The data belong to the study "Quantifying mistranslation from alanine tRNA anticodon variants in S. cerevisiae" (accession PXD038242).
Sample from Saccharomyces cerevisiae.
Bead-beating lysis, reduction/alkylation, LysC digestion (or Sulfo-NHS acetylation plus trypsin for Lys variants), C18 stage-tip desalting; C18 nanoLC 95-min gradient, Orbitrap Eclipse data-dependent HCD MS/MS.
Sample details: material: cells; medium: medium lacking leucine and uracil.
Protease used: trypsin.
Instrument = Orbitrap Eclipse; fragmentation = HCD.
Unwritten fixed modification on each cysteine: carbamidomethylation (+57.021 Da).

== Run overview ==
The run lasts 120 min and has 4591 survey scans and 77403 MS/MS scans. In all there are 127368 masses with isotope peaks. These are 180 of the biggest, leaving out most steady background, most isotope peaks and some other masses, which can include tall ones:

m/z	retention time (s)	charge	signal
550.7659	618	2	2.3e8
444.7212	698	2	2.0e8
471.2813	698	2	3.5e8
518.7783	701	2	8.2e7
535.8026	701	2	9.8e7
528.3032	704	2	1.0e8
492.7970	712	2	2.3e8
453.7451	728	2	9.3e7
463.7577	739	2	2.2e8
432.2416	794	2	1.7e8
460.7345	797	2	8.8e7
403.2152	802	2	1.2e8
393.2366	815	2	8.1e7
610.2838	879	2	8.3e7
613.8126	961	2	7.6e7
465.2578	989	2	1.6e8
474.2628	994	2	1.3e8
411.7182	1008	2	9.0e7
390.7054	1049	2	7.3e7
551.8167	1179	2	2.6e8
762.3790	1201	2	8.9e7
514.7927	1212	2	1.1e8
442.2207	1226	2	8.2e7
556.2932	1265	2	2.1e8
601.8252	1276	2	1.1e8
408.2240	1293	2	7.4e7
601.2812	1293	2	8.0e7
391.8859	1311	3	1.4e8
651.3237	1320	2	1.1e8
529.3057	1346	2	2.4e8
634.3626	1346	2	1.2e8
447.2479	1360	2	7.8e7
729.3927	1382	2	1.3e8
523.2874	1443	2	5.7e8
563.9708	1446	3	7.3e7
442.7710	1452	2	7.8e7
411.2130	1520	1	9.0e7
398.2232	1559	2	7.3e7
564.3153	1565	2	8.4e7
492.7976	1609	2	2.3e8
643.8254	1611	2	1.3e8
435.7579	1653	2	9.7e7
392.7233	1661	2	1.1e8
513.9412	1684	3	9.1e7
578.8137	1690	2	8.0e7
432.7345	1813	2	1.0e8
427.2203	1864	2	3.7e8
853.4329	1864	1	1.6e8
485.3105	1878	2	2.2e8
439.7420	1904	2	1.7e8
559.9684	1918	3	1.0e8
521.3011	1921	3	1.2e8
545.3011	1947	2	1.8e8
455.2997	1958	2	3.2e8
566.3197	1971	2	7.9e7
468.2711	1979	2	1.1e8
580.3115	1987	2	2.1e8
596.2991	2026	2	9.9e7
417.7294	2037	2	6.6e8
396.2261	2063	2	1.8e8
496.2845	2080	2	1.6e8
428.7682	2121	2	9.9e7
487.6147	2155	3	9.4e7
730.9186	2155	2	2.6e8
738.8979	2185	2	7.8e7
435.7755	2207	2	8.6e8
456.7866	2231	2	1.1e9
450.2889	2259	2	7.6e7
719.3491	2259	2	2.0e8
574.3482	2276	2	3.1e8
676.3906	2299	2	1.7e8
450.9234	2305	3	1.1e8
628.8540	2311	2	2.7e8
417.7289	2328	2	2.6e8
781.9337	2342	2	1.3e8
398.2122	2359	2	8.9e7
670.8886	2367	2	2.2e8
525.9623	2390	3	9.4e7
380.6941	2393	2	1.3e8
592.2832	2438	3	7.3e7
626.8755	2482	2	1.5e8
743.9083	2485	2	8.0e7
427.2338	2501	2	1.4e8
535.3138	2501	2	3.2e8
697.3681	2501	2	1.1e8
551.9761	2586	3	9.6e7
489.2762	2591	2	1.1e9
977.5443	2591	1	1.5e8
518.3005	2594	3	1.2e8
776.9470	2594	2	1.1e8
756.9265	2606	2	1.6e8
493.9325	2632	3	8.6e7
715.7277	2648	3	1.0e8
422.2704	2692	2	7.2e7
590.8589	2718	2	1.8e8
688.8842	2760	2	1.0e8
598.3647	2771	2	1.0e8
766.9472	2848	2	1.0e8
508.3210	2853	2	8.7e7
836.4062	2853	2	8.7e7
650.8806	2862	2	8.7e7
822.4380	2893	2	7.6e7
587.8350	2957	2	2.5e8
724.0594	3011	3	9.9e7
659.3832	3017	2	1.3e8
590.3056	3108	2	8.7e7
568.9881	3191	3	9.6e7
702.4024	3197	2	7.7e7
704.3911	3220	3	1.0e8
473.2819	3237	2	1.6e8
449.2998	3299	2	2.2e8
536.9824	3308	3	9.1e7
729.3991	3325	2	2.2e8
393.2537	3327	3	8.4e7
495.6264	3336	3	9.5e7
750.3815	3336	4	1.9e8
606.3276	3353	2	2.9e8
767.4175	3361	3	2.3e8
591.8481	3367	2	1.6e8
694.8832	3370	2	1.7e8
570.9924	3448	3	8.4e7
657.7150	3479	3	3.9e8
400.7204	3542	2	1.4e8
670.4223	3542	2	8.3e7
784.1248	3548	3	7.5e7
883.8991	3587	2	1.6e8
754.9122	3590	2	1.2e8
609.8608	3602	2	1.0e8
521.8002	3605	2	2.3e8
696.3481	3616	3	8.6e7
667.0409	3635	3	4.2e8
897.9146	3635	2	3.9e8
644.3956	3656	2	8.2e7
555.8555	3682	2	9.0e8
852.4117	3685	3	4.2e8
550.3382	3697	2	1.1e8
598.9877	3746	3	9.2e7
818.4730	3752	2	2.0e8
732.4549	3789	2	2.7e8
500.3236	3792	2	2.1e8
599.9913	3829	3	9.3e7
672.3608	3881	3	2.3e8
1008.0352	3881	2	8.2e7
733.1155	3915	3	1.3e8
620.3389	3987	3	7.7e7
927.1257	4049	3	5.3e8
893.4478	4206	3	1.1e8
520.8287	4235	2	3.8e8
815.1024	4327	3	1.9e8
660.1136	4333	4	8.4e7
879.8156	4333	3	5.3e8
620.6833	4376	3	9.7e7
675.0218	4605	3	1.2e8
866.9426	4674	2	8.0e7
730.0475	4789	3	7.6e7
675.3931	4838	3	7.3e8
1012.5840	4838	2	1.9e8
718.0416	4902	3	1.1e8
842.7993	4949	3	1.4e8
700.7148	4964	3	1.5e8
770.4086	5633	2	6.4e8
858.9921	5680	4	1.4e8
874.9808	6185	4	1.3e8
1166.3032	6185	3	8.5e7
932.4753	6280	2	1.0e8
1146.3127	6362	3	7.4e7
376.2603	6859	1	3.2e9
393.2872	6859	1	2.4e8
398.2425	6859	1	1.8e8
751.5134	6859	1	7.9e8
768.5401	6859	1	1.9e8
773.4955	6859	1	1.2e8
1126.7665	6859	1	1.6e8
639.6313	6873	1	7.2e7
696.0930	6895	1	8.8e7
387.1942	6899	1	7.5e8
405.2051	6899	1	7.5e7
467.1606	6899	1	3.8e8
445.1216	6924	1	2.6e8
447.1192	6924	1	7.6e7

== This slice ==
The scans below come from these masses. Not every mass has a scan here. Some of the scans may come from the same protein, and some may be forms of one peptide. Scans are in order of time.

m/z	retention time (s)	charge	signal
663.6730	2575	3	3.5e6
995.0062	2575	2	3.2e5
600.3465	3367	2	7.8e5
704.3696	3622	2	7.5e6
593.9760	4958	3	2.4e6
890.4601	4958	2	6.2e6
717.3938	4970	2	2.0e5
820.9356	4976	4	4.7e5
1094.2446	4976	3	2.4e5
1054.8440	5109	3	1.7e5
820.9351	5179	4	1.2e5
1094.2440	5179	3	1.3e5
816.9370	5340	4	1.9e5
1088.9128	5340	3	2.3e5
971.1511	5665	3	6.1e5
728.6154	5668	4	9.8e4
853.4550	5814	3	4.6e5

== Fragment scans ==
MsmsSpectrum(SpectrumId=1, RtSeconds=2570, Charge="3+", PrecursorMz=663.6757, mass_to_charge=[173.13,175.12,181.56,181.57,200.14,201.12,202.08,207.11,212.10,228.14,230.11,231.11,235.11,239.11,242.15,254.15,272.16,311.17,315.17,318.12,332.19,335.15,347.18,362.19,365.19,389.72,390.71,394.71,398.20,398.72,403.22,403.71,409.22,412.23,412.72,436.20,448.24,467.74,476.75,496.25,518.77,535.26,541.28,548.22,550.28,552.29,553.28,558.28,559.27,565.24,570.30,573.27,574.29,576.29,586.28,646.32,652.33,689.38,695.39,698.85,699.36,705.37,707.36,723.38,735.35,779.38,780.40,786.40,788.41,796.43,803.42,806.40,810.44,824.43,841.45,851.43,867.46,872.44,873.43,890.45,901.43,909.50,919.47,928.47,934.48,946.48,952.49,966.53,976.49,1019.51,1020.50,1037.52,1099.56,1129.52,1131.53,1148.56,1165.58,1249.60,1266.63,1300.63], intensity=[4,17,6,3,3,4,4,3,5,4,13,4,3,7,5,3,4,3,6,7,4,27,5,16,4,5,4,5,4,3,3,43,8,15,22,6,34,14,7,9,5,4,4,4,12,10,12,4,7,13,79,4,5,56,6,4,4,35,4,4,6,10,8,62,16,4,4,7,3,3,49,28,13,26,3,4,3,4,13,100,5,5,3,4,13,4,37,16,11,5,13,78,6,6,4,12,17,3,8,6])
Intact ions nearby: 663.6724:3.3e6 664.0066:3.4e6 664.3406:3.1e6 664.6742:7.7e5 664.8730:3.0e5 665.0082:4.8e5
ID: HTK[Acetyl]SGK[Acetyl]TQFSNLQICR
Reliability: high
From: Eukaryotic translation initiation factor 3 subunit B (PRT1, P06103)
Interpreted peaks: 175.12 = y1, 200.14 = int. GK[Acetyl]-CO, 202.08 = int. SN, 207.11 = int. FS-CO, 212.10 = int. TQ-H2O, 228.14 = int. GK[Acetyl], 230.11 = int. TQ, 235.11 = int. FS, 239.11 = b2, 242.15 = int. LQ, 254.15 = int. TK[Acetyl]-H2O, 272.16 = int. TK[Acetyl], 315.17 = int. K[Acetyl]SG, 318.12 = y2-NH3, 335.15 = y2, 362.19 = b6++, 403.71 = b7-H2O++, 409.22 = b3, 412.72 = b7++, 448.24 = y3, 467.74 = b8-H2O++, 476.75 = b8++, 496.25 = b4, 535.26 = b5-H2O, 541.28 = b9-H2O++, 550.28 = b9++, 553.28 = b5, 558.28 = y4-H2O, 559.27 = y4-NH3, 574.29 = y9-H2O++, 576.29 = y4, 689.38 = y5, 695.39 = a6, 698.85 = b12-NH3++, 699.36 = b12-NH3++ isotope, 705.37 = b6-H2O, 707.36 = b12++, 723.38 = b6, 786.40 = y6-NH3, 796.43 = a7, 803.42 = y6, 824.43 = b7, 872.44 = y7-H2O, 873.43 = y7-NH3, 890.45 = y7, 934.48 = b8-H2O, 952.49 = b8, 1019.51 = y8-H2O, 1020.50 = y8-NH3, 1037.52 = y8, 1099.56 = b9, 1148.56 = y9-NH3, 1165.58 = y9, 1249.60 = y10-NH3, 1266.63 = y10, 1300.63 = b11

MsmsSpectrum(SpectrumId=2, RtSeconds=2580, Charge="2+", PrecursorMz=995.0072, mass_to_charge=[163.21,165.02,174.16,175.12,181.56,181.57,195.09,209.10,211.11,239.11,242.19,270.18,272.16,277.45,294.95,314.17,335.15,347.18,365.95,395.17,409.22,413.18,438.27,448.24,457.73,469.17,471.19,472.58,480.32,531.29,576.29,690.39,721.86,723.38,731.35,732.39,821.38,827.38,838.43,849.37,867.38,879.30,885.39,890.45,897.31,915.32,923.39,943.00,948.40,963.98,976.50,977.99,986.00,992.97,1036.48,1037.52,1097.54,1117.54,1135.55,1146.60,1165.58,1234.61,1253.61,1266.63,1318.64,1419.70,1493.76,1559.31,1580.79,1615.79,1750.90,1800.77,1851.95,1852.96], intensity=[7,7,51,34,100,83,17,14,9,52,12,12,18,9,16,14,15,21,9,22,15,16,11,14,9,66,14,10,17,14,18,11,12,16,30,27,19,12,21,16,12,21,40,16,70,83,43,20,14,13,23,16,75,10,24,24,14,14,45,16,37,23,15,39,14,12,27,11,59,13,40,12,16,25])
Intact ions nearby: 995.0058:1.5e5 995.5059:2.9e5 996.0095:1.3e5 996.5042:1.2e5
Same neutral mass as scan 1, in a different charge state and at about the same time. Recurring here: that scan's y1, y2, y3, y4, y7, y8, y9 and y10.
ID: HTK[Acetyl]SGK[Acetyl]TQFSNLQICR
Reliability: high
From: Eukaryotic translation initiation factor 3 subunit B (PRT1, P06103)
Interpreted peaks: 175.12 = y1, 239.11 = b2, 335.15 = y2, 409.22 = b3, 448.24 = y3, 576.29 = y4, 723.38 = b6, 890.45 = y7, 986.00 = parent-H2O++, 1037.52 = y8, 1165.58 = y9, 1266.63 = y10, 1493.76 = y12, 1580.79 = y13, 1750.90 = y14, 1851.95 = y15, 1852.96 = y15 isotope

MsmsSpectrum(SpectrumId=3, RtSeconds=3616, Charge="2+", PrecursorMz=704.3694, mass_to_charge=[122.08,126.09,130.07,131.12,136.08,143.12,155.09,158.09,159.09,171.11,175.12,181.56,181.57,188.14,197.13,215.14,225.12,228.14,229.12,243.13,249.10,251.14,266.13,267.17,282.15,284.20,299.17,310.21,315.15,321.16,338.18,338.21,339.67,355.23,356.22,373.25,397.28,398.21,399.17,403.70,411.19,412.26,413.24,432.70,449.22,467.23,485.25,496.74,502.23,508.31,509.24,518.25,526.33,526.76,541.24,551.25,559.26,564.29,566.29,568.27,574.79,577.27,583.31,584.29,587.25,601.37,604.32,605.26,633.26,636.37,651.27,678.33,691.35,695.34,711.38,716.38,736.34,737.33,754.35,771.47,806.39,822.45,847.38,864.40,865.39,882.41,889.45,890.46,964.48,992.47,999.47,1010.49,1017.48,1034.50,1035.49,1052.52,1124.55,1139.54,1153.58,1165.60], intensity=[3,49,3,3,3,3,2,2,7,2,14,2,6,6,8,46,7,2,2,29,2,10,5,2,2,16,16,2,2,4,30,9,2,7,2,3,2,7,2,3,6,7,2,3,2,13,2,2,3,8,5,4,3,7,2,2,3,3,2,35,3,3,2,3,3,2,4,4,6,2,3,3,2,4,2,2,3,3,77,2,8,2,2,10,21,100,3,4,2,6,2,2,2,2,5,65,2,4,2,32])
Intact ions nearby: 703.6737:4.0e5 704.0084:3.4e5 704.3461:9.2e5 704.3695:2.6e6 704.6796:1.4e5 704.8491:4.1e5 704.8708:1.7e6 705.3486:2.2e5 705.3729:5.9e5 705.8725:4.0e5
ID: ELLK[Acetyl]QWTEYR
Reliability: very high
From: Eukaryotic translation initiation factor 3 subunit B (PRT1, P06103)
Interpreted peaks: 126.09 = imm. K(ac)-NH3, 136.08 = imm. Y, 143.12 = imm. K(ac), 158.09 = y1-NH3, 159.09 = imm. W, 175.12 = y1, 215.14 = a2, 225.12 = b2-H2O, 243.13 = b2, 284.20 = int. LK[Acetyl], 299.17 = int. K[Acetyl]Q, 315.15 = int. QW, 321.16 = y2-NH3, 338.18 = y2, 338.21 = b3-H2O, 356.22 = b3, 397.28 = int. LLK[Acetyl], 412.26 = int. LK[Acetyl]Q, 432.70 = y6-H2O++, 449.22 = y3-H2O, 467.23 = y3, 485.25 = int. K[Acetyl]QW, 508.31 = b4-H2O, 518.25 = y7-NH3++, 526.33 = b4, 526.76 = y7++, 551.25 = y4-NH3, 568.27 = y4, 574.79 = y8-NH3++, 583.31 = y8++, 636.37 = b5-H2O, 736.34 = y5-H2O, 737.33 = y5-NH3, 754.35 = y5, 822.45 = b6-H2O, 864.40 = y6-H2O, 865.39 = y6-NH3, 882.41 = y6, 1034.50 = y7-H2O, 1035.49 = y7-NH3, 1052.52 = y7, 1165.60 = y8

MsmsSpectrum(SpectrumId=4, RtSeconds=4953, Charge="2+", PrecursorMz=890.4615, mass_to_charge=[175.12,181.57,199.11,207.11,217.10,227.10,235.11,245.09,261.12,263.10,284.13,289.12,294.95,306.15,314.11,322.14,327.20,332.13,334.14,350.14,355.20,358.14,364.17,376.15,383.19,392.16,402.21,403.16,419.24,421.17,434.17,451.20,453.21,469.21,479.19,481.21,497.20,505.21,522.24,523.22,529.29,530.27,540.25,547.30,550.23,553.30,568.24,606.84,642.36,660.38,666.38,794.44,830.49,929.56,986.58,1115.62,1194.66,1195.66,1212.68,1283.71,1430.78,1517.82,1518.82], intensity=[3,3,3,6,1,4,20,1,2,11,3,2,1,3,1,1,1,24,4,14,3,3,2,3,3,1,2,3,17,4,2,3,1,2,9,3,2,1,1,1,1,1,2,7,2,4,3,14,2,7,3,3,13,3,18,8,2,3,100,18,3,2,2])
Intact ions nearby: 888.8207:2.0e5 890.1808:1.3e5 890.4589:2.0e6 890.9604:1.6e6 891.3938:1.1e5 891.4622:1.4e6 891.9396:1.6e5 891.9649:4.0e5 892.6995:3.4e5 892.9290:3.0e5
ID: DFSFAPEGVK[Acetyl]LQPFR
Reliability: very high
From: Eukaryotic translation initiation factor 3 subunit B (PRT1, P06103)
Interpreted peaks: 175.12 = y1, 199.11 = int. PE-CO, 227.10 = int. PE, 235.11 = a2, 245.09 = b2-H2O, 263.10 = b2, 284.13 = int. PEG, 306.15 = int. SFA, 322.14 = a3, 327.20 = int. GVK[Acetyl], 332.13 = b3-H2O, 350.14 = b3, 383.19 = int. PEGV, 402.21 = y3-NH3, 419.24 = y3, 453.21 = int. FSFA, 469.21 = a4, 479.19 = b4-H2O, 497.20 = b4, 529.29 = y4-H2O, 530.27 = y4-NH3, 540.25 = a5, 547.30 = y4, 550.23 = b5-H2O, 553.30 = int. PEGVK[Acetyl], 568.24 = b5, 606.84 = y10++, 642.36 = y11++, 660.38 = y5, 666.38 = int. PEGVK[Acetyl]L, 830.49 = y6, 929.56 = y7, 986.58 = y8, 1115.62 = y9, 1194.66 = y10-H2O, 1195.66 = y10-NH3, 1212.68 = y10, 1283.71 = y11, 1430.78 = y12, 1517.82 = y13, 1518.82 = y13 isotope

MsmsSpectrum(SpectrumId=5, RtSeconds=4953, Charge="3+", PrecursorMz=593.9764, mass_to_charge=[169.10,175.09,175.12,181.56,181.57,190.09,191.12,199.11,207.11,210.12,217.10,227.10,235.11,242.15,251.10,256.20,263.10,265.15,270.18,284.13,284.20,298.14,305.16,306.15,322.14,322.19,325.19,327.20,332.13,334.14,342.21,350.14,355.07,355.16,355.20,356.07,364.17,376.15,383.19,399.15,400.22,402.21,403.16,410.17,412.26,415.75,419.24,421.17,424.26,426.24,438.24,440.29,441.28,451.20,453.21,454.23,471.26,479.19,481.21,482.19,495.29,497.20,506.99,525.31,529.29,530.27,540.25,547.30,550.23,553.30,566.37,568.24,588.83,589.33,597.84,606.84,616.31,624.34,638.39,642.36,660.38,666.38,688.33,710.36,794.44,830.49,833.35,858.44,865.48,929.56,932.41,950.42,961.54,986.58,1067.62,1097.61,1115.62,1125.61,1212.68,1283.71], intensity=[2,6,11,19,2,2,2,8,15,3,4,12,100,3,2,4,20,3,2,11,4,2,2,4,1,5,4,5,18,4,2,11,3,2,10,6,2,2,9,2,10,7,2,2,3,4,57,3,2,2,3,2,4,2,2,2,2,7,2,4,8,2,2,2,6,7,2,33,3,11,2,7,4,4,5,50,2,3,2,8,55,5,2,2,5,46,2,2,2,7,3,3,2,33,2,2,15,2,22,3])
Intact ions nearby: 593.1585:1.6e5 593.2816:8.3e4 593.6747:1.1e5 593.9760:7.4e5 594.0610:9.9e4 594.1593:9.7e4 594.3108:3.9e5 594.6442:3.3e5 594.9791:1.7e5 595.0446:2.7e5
The same neutral mass as scan 4, in a different charge state and at about the same time. Shared peaks include that scan's y6, y7, y8, y9, y10, y10++, y11 and y11++.
ID: DFSFAPEGVK[Acetyl]LQPFR
Reliability: very high
From: Eukaryotic translation initiation factor 3 subunit B (PRT1, P06103)
Interpreted peaks: 169.10 = int. AP, 175.12 = y1, 199.11 = int. PE-CO, 210.12 = y3++, 227.10 = int. PE, 235.11 = a2, 242.15 = int. LQ, 256.20 = int. K[Acetyl]L-CO, 263.10 = b2, 270.18 = int. VK[Acetyl], 284.13 = int. PEG, 284.20 = int. K[Acetyl]L, 298.14 = int. APE, 305.16 = y2-NH3, 306.15 = int. SFA, 322.14 = a3, 322.19 = y2, 327.20 = int. GVK[Acetyl], 332.13 = b3-H2O, 350.14 = b3, 355.16 = int. APEG, 383.19 = int. PEGV, 402.21 = y3-NH3, 412.26 = int. K[Acetyl]LQ, 415.75 = y6++, 419.24 = y3, 440.29 = int. GVK[Acetyl]L, 453.21 = int. FSFA, 479.19 = b4-H2O, 497.20 = b4, 529.29 = y4-H2O, 530.27 = y4-NH3, 540.25 = a5, 547.30 = y4, 550.23 = b5-H2O, 553.30 = int. PEGVK[Acetyl], 568.24 = b5, 597.84 = y10-H2O++, 606.84 = y10++, 642.36 = y11++, 660.38 = y5, 666.38 = int. PEGVK[Acetyl]L, 830.49 = y6, 833.35 = b8-H2O, 929.56 = y7, 932.41 = b9-H2O, 950.42 = b9, 986.58 = y8, 1097.61 = y9-H2O, 1115.62 = y9, 1212.68 = y10, 1283.71 = y11

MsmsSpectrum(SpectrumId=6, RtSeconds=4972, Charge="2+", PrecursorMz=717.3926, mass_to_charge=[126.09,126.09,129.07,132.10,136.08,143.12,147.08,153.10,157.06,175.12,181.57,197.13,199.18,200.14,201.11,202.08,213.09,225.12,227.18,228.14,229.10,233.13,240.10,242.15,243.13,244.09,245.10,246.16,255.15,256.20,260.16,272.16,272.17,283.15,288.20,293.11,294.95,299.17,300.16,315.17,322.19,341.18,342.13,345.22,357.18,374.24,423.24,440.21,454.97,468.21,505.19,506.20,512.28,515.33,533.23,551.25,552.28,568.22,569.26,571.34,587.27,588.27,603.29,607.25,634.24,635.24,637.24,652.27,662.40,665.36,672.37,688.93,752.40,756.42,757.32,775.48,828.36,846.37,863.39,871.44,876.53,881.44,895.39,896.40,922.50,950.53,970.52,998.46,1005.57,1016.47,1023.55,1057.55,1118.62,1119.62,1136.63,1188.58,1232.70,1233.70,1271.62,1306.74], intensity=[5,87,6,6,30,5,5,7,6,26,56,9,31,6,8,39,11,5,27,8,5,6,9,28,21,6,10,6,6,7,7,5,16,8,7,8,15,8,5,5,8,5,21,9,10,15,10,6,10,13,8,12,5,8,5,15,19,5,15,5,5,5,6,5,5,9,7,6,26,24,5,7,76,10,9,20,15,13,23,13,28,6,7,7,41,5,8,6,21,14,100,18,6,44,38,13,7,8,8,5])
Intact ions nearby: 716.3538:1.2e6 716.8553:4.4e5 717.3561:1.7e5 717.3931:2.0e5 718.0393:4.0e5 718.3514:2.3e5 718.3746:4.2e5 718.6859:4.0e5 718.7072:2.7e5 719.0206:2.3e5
ID: SNINETIFNILR
Reliability: very high
From: Bud site selection protein 6 (BUD6, P41697)
Interpreted peaks: 175.12 = y1, 202.08 = b2, 288.20 = y2, 315.17 = b3, 515.33 = y4, 662.40 = y5, 665.36 = y11-NH3++, 775.48 = y6, 876.53 = y7, 1005.57 = y8, 1016.47 = b9-NH3, 1119.62 = y9, 1232.70 = y10, 1233.70 = y10 isotope

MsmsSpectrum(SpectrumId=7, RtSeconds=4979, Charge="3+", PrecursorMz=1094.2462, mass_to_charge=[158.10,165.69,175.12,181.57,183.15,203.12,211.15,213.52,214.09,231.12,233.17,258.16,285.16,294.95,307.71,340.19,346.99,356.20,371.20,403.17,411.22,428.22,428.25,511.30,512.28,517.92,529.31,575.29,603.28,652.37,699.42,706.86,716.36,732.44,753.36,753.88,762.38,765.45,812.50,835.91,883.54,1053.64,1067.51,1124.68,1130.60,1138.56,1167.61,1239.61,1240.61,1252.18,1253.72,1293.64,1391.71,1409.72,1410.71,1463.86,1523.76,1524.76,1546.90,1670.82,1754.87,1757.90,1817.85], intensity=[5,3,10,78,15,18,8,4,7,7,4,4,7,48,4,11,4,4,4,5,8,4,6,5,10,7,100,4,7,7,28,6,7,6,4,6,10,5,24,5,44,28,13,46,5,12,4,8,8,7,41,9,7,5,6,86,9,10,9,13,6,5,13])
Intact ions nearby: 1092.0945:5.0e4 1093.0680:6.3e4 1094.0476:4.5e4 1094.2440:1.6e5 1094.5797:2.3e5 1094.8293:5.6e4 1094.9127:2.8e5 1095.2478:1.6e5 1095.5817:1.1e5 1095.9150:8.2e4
ID: MVGDSLIVHDATK[Acetyl]NFM[Oxidation]PLEAK[Acetyl]ALK[Acetyl]PSGIR
Reliability: high
From: Eukaryotic translation initiation factor 3 subunit B (PRT1, P06103)
Interpreted peaks: 175.12 = y1, 183.15 = int. PL-CO, 203.12 = a2, 211.15 = int. PL, 231.12 = b2, 285.16 = int. K[Acetyl]N, 340.19 = int. PLE, 371.20 = int. EAK[Acetyl], 403.17 = b4, 411.22 = int. PLEA, 511.30 = y5-H2O, 512.28 = y5-NH3, 529.31 = y5, 575.29 = a6, 603.28 = b6, 652.37 = int. PLEAK[Acetyl]A, 699.42 = y6, 716.36 = b7, 732.44 = y13++, 762.38 = b14++, 812.50 = y7, 835.91 = b15++, 883.54 = y8, 1053.64 = y9, 1067.51 = b10, 1124.68 = y10, 1138.56 = b11, 1239.61 = b12, 1240.61 = b12 isotope, 1253.72 = y11, 1391.71 = b13-H2O, 1409.72 = b13, 1463.86 = y13, 1523.76 = b14, 1524.76 = b14 isotope, 1546.90 = y14-CH4SO, 1670.82 = b15, 1817.85 = b16

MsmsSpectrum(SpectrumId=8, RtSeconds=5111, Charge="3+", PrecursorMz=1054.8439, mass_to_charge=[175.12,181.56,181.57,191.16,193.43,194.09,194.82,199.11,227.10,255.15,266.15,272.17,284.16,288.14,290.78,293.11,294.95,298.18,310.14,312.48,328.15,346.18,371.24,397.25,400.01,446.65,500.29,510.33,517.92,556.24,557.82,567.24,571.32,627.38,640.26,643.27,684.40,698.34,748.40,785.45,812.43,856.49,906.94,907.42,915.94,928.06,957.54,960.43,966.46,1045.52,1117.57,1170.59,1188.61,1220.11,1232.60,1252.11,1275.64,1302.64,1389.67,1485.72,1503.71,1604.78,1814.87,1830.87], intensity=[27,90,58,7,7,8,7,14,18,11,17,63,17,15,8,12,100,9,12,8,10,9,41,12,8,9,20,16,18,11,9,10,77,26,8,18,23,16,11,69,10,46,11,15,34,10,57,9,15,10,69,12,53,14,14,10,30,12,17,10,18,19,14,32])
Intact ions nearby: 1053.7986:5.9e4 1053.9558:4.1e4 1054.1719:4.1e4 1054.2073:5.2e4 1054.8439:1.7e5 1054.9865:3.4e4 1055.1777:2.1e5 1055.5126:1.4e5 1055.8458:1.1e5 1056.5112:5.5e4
ID: GDEPSVLLAYWTPETNNSACTATIAEVPR
Reliability: very high
From: Eukaryotic translation initiation factor 3 subunit B (PRT1, P06103)
Interpreted peaks: 175.12 = y1, 199.11 = int. TP, 227.10 = int. EP, 255.15 = y2-NH3, 266.15 = int. PSV-H2O, 272.17 = y2, 284.16 = int. PSV, 288.14 = int. WT, 310.14 = int. TPE-H2O, 328.15 = int. TPE, 371.24 = y3, 397.25 = int. PSVL, 500.29 = y4, 510.33 = int. PSVLL, 556.24 = int. PETNN, 567.24 = b6-H2O, 571.32 = y5, 643.27 = int. PETNNS, 684.40 = y6, 698.34 = b7, 785.45 = y7, 856.49 = y8, 907.42 = y17-NH3++, 915.94 = y17++, 957.54 = y9, 966.46 = y18++, 1045.52 = b10, 1117.57 = y10, 1170.59 = y11-H2O, 1188.61 = y11, 1275.64 = y12, 1389.67 = y13, 1485.72 = y14-H2O, 1503.71 = y14, 1604.78 = y15, 1830.87 = y17

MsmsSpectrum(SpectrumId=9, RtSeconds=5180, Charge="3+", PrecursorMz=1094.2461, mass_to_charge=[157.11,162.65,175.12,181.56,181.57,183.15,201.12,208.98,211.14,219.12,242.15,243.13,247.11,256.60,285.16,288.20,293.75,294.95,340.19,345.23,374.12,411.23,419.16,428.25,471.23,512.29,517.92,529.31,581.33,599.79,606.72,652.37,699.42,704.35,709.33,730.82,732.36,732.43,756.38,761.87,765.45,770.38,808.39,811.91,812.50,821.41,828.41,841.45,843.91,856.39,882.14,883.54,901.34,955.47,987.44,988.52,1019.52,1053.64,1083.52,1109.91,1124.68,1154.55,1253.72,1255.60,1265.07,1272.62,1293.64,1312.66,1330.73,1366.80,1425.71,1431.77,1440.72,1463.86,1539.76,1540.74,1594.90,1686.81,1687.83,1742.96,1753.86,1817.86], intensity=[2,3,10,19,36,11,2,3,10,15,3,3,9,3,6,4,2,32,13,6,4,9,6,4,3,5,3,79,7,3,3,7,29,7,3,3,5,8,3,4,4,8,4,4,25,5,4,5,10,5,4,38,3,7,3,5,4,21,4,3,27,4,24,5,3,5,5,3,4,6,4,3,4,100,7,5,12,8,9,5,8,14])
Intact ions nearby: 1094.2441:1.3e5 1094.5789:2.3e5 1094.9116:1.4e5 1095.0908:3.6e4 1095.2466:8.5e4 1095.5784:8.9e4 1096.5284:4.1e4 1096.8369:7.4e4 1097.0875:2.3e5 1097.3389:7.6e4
The same precursor as scan 7, but 3 min later. A modification may sit on another residue here, which would move the fragments between the two sites. Recurring here: scan 7's y6, y7, y8, y9, y10, y11, y13 and y13++.
ID: M[Oxidation]VGDSLIVHDATK[Acetyl]NFMPLEAK[Acetyl]ALK[Acetyl]PSGIR
Reliability: high
From: Eukaryotic translation initiation factor 3 subunit B (PRT1, P06103)
Interpreted peaks: 157.11 = y1-H2O, 175.12 = y1, 183.15 = int. PL-CO, 201.12 = int. SL, 211.14 = int. PL, 219.12 = a2, 242.15 = int. AK[Acetyl], 243.13 = int. LE, 247.11 = b2, 285.16 = int. K[Acetyl]N, 288.20 = y2, 340.19 = int. PLE, 345.23 = y3, 411.23 = int. PLEA, 419.16 = b4, 471.23 = int. MPLE, 512.29 = y5-NH3, 529.31 = y5, 581.33 = int. PLEAK[Acetyl], 652.37 = int. PLEAK[Acetyl]A, 699.42 = y6, 704.35 = b13-H2O++, 732.36 = b7, 732.43 = y13++, 770.38 = b14++, 812.50 = y7, 843.91 = b15++, 883.54 = y8, 1019.52 = b10-CH4SO, 1053.64 = y9, 1083.52 = b10, 1124.68 = y10, 1154.55 = b11, 1253.72 = y11, 1255.60 = b12, 1366.80 = y12, 1425.71 = b13, 1463.86 = y13, 1539.76 = b14, 1594.90 = y14, 1686.81 = b15, 1687.83 = b15 isotope, 1753.86 = b16-CH4SO, 1817.86 = b16

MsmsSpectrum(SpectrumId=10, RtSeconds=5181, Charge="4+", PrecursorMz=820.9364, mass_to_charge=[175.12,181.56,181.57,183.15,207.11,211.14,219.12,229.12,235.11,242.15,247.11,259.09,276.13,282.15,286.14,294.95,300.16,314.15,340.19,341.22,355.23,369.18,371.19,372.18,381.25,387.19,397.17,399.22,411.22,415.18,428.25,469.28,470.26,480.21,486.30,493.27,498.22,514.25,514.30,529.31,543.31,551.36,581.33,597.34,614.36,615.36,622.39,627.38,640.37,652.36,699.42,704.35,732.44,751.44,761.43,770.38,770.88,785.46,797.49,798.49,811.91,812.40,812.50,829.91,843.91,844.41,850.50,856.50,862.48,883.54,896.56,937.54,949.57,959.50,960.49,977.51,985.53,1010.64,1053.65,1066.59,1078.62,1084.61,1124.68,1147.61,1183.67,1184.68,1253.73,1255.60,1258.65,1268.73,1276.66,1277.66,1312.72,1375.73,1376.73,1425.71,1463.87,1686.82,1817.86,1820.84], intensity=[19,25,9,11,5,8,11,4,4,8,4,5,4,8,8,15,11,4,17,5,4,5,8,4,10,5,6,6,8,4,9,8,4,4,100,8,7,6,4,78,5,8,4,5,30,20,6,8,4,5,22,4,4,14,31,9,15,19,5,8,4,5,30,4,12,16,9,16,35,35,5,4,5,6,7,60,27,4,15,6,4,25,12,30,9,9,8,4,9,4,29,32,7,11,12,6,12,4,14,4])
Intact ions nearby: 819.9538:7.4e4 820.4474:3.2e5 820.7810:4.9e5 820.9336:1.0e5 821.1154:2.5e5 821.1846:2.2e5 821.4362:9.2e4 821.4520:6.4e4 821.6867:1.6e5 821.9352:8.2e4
The same neutral mass as scan 9, at another charge and at about the same time. Shared peaks include that scan's y6, y7, y8, y9, y10, y11, y13 and y13++.
ID: M[Oxidation]VGDSLIVHDATK[Acetyl]NFMPLEAK[Acetyl]ALK[Acetyl]PSGIR
Reliability: moderate
From: Eukaryotic translation initiation factor 3 subunit B (PRT1, P06103), if the peptide is right
Interpreted peaks: 175.12 = y1, 219.12 = a2, 247.11 = b2, 276.13 = a3, 340.19 = int. PLE, 355.23 = int. K[Acetyl]AL, 371.19 = int. EAK[Acetyl], 381.25 = int. LK[Acetyl]P, 411.22 = int. PLEA, 529.31 = y5, 581.33 = y15+++, 652.36 = int. PLEAK[Acetyl]A, 699.42 = y6, 704.35 = b13-H2O++, 732.44 = y13++, 770.38 = b14++, 770.88 = b14++ isotope, 812.50 = y7, 843.91 = b15++, 844.41 = b15++ isotope, 862.48 = y15-H2O++, 883.54 = y8, 1053.65 = y9, 1124.68 = y10, 1253.73 = y11, 1255.60 = b12, 1425.71 = b13, 1463.87 = y13, 1686.82 = b15, 1817.86 = b16

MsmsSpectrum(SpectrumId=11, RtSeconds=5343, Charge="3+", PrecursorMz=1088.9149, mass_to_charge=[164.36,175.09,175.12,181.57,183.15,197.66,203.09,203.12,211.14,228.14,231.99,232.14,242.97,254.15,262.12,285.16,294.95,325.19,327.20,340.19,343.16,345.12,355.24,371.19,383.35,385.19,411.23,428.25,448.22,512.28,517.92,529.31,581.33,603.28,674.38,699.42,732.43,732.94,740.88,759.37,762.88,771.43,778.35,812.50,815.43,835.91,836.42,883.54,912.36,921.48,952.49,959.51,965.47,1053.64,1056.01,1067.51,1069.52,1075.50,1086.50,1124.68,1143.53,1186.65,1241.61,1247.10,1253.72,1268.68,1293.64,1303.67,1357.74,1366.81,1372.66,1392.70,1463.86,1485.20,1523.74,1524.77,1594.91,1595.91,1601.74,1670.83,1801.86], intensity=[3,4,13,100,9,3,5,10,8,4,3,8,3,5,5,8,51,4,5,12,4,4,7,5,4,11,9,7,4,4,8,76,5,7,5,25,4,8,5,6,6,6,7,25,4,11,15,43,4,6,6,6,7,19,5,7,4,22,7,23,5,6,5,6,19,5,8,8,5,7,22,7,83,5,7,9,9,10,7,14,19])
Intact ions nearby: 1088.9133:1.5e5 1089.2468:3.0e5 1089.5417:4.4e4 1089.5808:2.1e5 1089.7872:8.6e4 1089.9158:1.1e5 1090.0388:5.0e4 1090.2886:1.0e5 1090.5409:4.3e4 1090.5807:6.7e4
Against scan 9, the neutral mass is about 15.99 Da lighter. The peaks in common include scan 9's y8, y9, y10, y11, y12, y13, y13++ and y14. Shifted by that mass, divided by the ion's charge: that scan's b14 to 1523.74, b15 to 1670.83, b15++ to 835.91, b16 to 1801.86.
ID: MVGDSLIVHDATK[Acetyl]NFMPLEAK[Acetyl]ALK[Acetyl]PSGIR
Reliability: high
From: Eukaryotic translation initiation factor 3 subunit B (PRT1, P06103)
Interpreted peaks: 175.12 = y1, 183.15 = int. PL-CO, 203.12 = a2, 211.14 = int. PL, 262.12 = int. NF, 285.16 = int. K[Acetyl]N, 340.19 = int. PLE, 355.24 = int. K[Acetyl]AL, 371.19 = int. EAK[Acetyl], 411.23 = int. PLEA, 512.28 = y5-NH3, 529.31 = y5, 581.33 = int. PLEAK[Acetyl], 603.28 = b6, 699.42 = y6, 732.43 = y13++, 812.50 = y7, 815.43 = b8, 835.91 = b15++, 836.42 = b15++ isotope, 883.54 = y8, 952.49 = b9, 1053.64 = y9, 1124.68 = y10, 1253.72 = y11, 1366.81 = y12, 1392.70 = b13-NH3, 1463.86 = y13, 1523.74 = b14, 1594.91 = y14, 1595.91 = y14 isotope, 1670.83 = b15, 1801.86 = b16

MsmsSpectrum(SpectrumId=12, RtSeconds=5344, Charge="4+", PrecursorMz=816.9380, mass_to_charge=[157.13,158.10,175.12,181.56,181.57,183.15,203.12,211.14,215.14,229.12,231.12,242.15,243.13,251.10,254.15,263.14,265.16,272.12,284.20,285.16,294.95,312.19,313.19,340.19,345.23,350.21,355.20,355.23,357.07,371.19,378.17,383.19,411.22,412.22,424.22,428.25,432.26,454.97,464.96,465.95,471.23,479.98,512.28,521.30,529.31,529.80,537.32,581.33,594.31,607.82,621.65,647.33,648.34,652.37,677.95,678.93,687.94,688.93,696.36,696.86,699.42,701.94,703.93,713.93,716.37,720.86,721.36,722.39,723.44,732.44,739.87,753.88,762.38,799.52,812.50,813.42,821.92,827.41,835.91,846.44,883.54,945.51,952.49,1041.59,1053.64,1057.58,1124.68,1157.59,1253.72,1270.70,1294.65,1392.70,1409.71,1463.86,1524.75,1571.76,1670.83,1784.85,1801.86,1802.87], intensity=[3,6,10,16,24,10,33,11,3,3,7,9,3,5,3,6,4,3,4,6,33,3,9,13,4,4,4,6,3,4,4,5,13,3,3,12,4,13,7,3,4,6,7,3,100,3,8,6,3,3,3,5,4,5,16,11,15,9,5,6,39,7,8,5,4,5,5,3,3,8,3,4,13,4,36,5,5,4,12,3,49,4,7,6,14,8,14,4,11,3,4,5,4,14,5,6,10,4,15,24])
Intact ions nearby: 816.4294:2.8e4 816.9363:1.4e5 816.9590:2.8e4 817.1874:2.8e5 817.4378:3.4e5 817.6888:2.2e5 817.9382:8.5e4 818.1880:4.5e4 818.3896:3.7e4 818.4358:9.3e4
Same neutral mass as scan 11, at another charge and at about the same time. The peaks in common include scan 11's y6, y7, y8, y9, y10, y11, y13 and y13++.
ID: MVGDSLIVHDATK[Acetyl]NFMPLEAK[Acetyl]ALK[Acetyl]PSGIR
Reliability: moderate
From: Eukaryotic translation initiation factor 3 subunit B (PRT1, P06103), if the peptide is right
Interpreted peaks: 175.12 = y1, 183.15 = int. PL-CO, 203.12 = a2, 211.14 = int. PL, 215.14 = int. LE-CO, 231.12 = b2, 242.15 = int. AK[Acetyl], 243.13 = int. LE, 265.16 = y5++, 272.12 = int. VGD, 284.20 = int. LK[Acetyl], 285.16 = int. K[Acetyl]N, 313.19 = int. AK[Acetyl]A, 340.19 = int. PLE, 345.23 = y3, 350.21 = y6++, 355.20 = int. K[Acetyl]PS, 355.23 = int. K[Acetyl]AL, 371.19 = int. EAK[Acetyl], 411.22 = int. PLEA, 412.22 = int. K[Acetyl]PSG, 432.26 = y4, 471.23 = int. MPLE, 512.28 = y5-NH3, 529.31 = y5, 581.33 = y15+++, 652.37 = int. PLEAK[Acetyl]A, 696.36 = b13-H2O++, 696.86 = b13-H2O++ isotope, 699.42 = y6, 716.37 = b7, 723.44 = y13-H2O++, 732.44 = y13++, 762.38 = b14++, 812.50 = y7, 827.41 = b15-NH3++, 835.91 = b15++, 883.54 = y8, 952.49 = b9, 1053.64 = y9, 1124.68 = y10, 1253.72 = y11, 1409.71 = b13, 1463.86 = y13, 1670.83 = b15, 1784.85 = b16-NH3, 1801.86 = b16, 1802.87 = b16 isotope

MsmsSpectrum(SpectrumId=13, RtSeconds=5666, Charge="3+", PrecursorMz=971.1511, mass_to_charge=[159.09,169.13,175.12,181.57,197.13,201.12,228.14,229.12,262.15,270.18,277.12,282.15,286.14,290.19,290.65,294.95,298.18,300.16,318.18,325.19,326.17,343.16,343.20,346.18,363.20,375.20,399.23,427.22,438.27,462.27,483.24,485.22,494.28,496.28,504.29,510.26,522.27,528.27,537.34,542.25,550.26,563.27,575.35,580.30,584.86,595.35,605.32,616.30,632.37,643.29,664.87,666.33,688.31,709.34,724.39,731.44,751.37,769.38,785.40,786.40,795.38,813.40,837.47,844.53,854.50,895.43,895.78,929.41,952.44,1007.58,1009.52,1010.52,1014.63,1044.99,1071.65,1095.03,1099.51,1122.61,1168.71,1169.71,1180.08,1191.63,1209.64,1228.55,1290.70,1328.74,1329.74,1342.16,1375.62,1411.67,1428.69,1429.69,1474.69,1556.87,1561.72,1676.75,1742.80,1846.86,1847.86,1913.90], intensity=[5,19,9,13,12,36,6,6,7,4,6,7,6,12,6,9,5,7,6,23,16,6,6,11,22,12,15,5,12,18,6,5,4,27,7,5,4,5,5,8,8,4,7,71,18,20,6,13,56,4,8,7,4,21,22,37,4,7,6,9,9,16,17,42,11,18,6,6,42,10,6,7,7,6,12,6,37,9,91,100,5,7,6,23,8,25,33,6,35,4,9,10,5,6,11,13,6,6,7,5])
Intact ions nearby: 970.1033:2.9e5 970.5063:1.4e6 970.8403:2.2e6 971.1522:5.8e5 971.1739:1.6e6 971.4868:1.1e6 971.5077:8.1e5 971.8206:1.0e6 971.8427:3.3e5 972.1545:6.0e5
ID: DIPVEK[Acetyl]VELK[Acetyl]DSVFEFGWEPHGNR
Reliability: high
From: Eukaryotic translation initiation factor 3 subunit B (PRT1, P06103)
Interpreted peaks: 159.09 = imm. W, 175.12 = y1, 201.12 = a2, 229.12 = b2, 290.65 = y5++, 298.18 = a3, 326.17 = b3, 346.18 = y3, 399.23 = int. VEK[Acetyl], 483.24 = y4, 496.28 = int. PVEK[Acetyl], 528.27 = int. EK[Acetyl]VE, 550.26 = y9++, 563.27 = y5-NH3, 580.30 = y5, 595.35 = int. PVEK[Acetyl]V, 688.31 = y11++, 709.34 = y6, 724.39 = b6, 895.43 = y7, 952.44 = y8, 1044.99 = y17++, 1099.51 = y9, 1228.55 = y10, 1342.16 = y22++, 1375.62 = y11, 1474.69 = y12, 1561.72 = y13, 1676.75 = y14, 1846.86 = y15, 1847.86 = y15 isotope

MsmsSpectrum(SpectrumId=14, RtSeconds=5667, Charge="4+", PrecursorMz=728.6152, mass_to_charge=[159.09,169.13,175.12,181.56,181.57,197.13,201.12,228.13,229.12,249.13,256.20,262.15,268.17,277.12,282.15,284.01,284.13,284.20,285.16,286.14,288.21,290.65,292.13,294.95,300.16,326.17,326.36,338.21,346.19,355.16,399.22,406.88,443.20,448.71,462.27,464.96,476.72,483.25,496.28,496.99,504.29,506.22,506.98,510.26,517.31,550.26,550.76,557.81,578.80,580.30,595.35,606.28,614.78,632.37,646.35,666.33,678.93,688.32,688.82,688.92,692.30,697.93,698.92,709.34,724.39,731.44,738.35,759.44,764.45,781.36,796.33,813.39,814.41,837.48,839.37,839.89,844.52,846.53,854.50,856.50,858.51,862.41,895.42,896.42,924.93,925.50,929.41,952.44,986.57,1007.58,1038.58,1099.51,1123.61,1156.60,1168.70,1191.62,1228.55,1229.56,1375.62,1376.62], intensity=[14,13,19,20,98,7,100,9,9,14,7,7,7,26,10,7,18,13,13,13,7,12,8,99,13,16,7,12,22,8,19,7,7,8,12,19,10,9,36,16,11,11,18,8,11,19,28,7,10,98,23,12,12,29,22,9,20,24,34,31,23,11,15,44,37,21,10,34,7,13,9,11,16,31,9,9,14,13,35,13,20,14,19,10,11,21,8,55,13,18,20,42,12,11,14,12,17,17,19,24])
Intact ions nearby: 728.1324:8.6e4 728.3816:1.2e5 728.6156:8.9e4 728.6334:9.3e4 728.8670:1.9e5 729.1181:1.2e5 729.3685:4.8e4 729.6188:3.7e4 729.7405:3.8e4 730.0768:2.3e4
The same neutral mass as scan 13, at another charge and at about the same time. Shared peaks include that scan's y6, y7, y8, y9, y9++, y10, y11 and y11++.
ID: DIPVEK[Acetyl]VELK[Acetyl]DSVFEFGWEPHGNR
Reliability: high
From: Eukaryotic translation initiation factor 3 subunit B (PRT1, P06103)
Interpreted peaks: 159.09 = imm. W, 175.12 = y1, 201.12 = a2, 229.12 = b2, 290.65 = y5++, 326.17 = b3, 346.19 = y3, 399.22 = int. VEK[Acetyl], 476.72 = y8++, 483.25 = y4, 496.28 = int. PVEK[Acetyl], 550.26 = y9++, 580.30 = y5, 595.35 = int. PVEK[Acetyl]V, 614.78 = y10++, 688.32 = y11++, 688.82 = y11++ isotope, 709.34 = y6, 724.39 = b6, 781.36 = y13++, 895.42 = y7, 952.44 = y8, 1099.51 = y9, 1228.55 = y10, 1229.56 = y10 isotope, 1375.62 = y11, 1376.62 = y11 isotope

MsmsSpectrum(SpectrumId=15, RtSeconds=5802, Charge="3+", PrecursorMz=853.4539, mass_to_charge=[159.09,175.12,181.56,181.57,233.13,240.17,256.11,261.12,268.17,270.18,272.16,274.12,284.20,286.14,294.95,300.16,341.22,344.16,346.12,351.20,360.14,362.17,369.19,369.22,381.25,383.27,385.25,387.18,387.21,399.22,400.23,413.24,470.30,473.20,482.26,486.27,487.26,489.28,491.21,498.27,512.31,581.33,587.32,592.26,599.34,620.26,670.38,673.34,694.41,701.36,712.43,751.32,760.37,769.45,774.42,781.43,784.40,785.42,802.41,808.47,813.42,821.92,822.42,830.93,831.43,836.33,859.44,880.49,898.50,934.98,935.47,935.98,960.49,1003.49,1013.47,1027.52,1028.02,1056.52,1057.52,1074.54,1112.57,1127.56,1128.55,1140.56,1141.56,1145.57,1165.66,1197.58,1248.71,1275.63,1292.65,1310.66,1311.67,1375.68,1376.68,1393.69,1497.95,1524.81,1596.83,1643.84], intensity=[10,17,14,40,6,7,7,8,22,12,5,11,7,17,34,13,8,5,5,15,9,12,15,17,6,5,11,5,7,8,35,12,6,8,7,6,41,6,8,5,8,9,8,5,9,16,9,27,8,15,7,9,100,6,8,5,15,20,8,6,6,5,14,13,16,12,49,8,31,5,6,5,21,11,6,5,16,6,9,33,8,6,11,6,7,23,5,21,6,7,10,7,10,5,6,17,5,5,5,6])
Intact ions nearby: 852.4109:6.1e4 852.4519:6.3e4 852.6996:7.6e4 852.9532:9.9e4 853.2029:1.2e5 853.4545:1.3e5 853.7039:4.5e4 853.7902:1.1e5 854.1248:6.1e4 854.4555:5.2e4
ID: WSLVK[Acetyl]EIPK[Acetyl]TFANTVSWSPAGR
Reliability: high
From: Eukaryotic translation initiation factor 3 subunit B (PRT1, P06103)
Interpreted peaks: 159.09 = imm. W, 175.12 = y1, 240.17 = int. PK[Acetyl]-CO, 256.11 = b2-H2O, 268.17 = int. PK[Acetyl], 270.18 = int. VK[Acetyl], 272.16 = int. K[Acetyl]T, 274.12 = b2, 300.16 = int. K[Acetyl]E, 351.20 = int. PK[Acetyl]T-H2O, 369.19 = b3-H2O, 369.22 = int. PK[Acetyl]T, 381.25 = int. IPK[Acetyl], 383.27 = int. LVK[Acetyl], 387.21 = b3, 399.22 = int. VK[Acetyl]E, 400.23 = y4, 413.24 = int. K[Acetyl]EI, 470.30 = int. SLVK[Acetyl], 486.27 = b4, 487.26 = y5, 489.28 = b8-H2O++, 512.31 = int. LVK[Acetyl]E, 587.32 = int. PK[Acetyl]TFA, 673.34 = y6, 701.36 = int. PK[Acetyl]TFAN, 760.37 = y7, 785.42 = b6, 821.92 = y15-H2O++, 822.42 = y15-NH3++, 830.93 = y15++, 831.43 = y15++ isotope, 859.44 = y8, 880.49 = b7-H2O, 898.50 = b7, 960.49 = y9, 1056.52 = y10-H2O, 1057.52 = y10-NH3, 1074.54 = y10, 1127.56 = y11-H2O, 1128.55 = y11-NH3, 1145.57 = y11, 1165.66 = b9, 1248.71 = b10-H2O, 1292.65 = y12, 1375.68 = y13-H2O, 1376.68 = y13-H2O isotope, 1393.69 = y13

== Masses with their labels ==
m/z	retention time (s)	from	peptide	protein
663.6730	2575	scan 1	HTK[Acetyl]SGK[Acetyl]TQFSNLQICR	PRT1
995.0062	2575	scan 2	HTK[Acetyl]SGK[Acetyl]TQFSNLQICR	PRT1
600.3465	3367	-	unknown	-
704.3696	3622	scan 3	ELLK[Acetyl]QWTEYR	PRT1
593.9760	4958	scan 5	DFSFAPEGVK[Acetyl]LQPFR	PRT1
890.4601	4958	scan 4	DFSFAPEGVK[Acetyl]LQPFR	PRT1
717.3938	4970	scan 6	SNINETIFNILR	BUD6
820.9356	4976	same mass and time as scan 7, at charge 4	MVGDSLIVHDATK[Acetyl]NFM[Oxidation]PLEAK[Acetyl]ALK[Acetyl]PSGIR	PRT1
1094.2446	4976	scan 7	MVGDSLIVHDATK[Acetyl]NFM[Oxidation]PLEAK[Acetyl]ALK[Acetyl]PSGIR	PRT1
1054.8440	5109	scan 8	GDEPSVLLAYWTPETNNSACTATIAEVPR	PRT1
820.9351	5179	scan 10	M[Oxidation]VGDSLIVHDATK[Acetyl]NFMPLEAK[Acetyl]ALK[Acetyl]PSGIR (uncertain)	PRT1, if the peptide is right
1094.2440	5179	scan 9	M[Oxidation]VGDSLIVHDATK[Acetyl]NFMPLEAK[Acetyl]ALK[Acetyl]PSGIR	PRT1
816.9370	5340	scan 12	MVGDSLIVHDATK[Acetyl]NFMPLEAK[Acetyl]ALK[Acetyl]PSGIR (uncertain)	PRT1, if the peptide is right
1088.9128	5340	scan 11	MVGDSLIVHDATK[Acetyl]NFMPLEAK[Acetyl]ALK[Acetyl]PSGIR	PRT1
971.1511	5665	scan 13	DIPVEK[Acetyl]VELK[Acetyl]DSVFEFGWEPHGNR	PRT1
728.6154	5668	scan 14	DIPVEK[Acetyl]VELK[Acetyl]DSVFEFGWEPHGNR	PRT1
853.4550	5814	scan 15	WSLVK[Acetyl]EIPK[Acetyl]TFANTVSWSPAGR	PRT1

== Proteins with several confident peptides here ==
- Scans 1, 2, 3, 4, 5, 7, 8, 9, 11, 13, 14 and 15: 7 peptides of Eukaryotic translation initiation factor 3 subunit B (PRT1, P06103). These scans cover residues 351-394, 396-424, 457-472, 477-500, 538-559 and 708-717 of its 763 residues. Scans 10 and 12 may belong here too.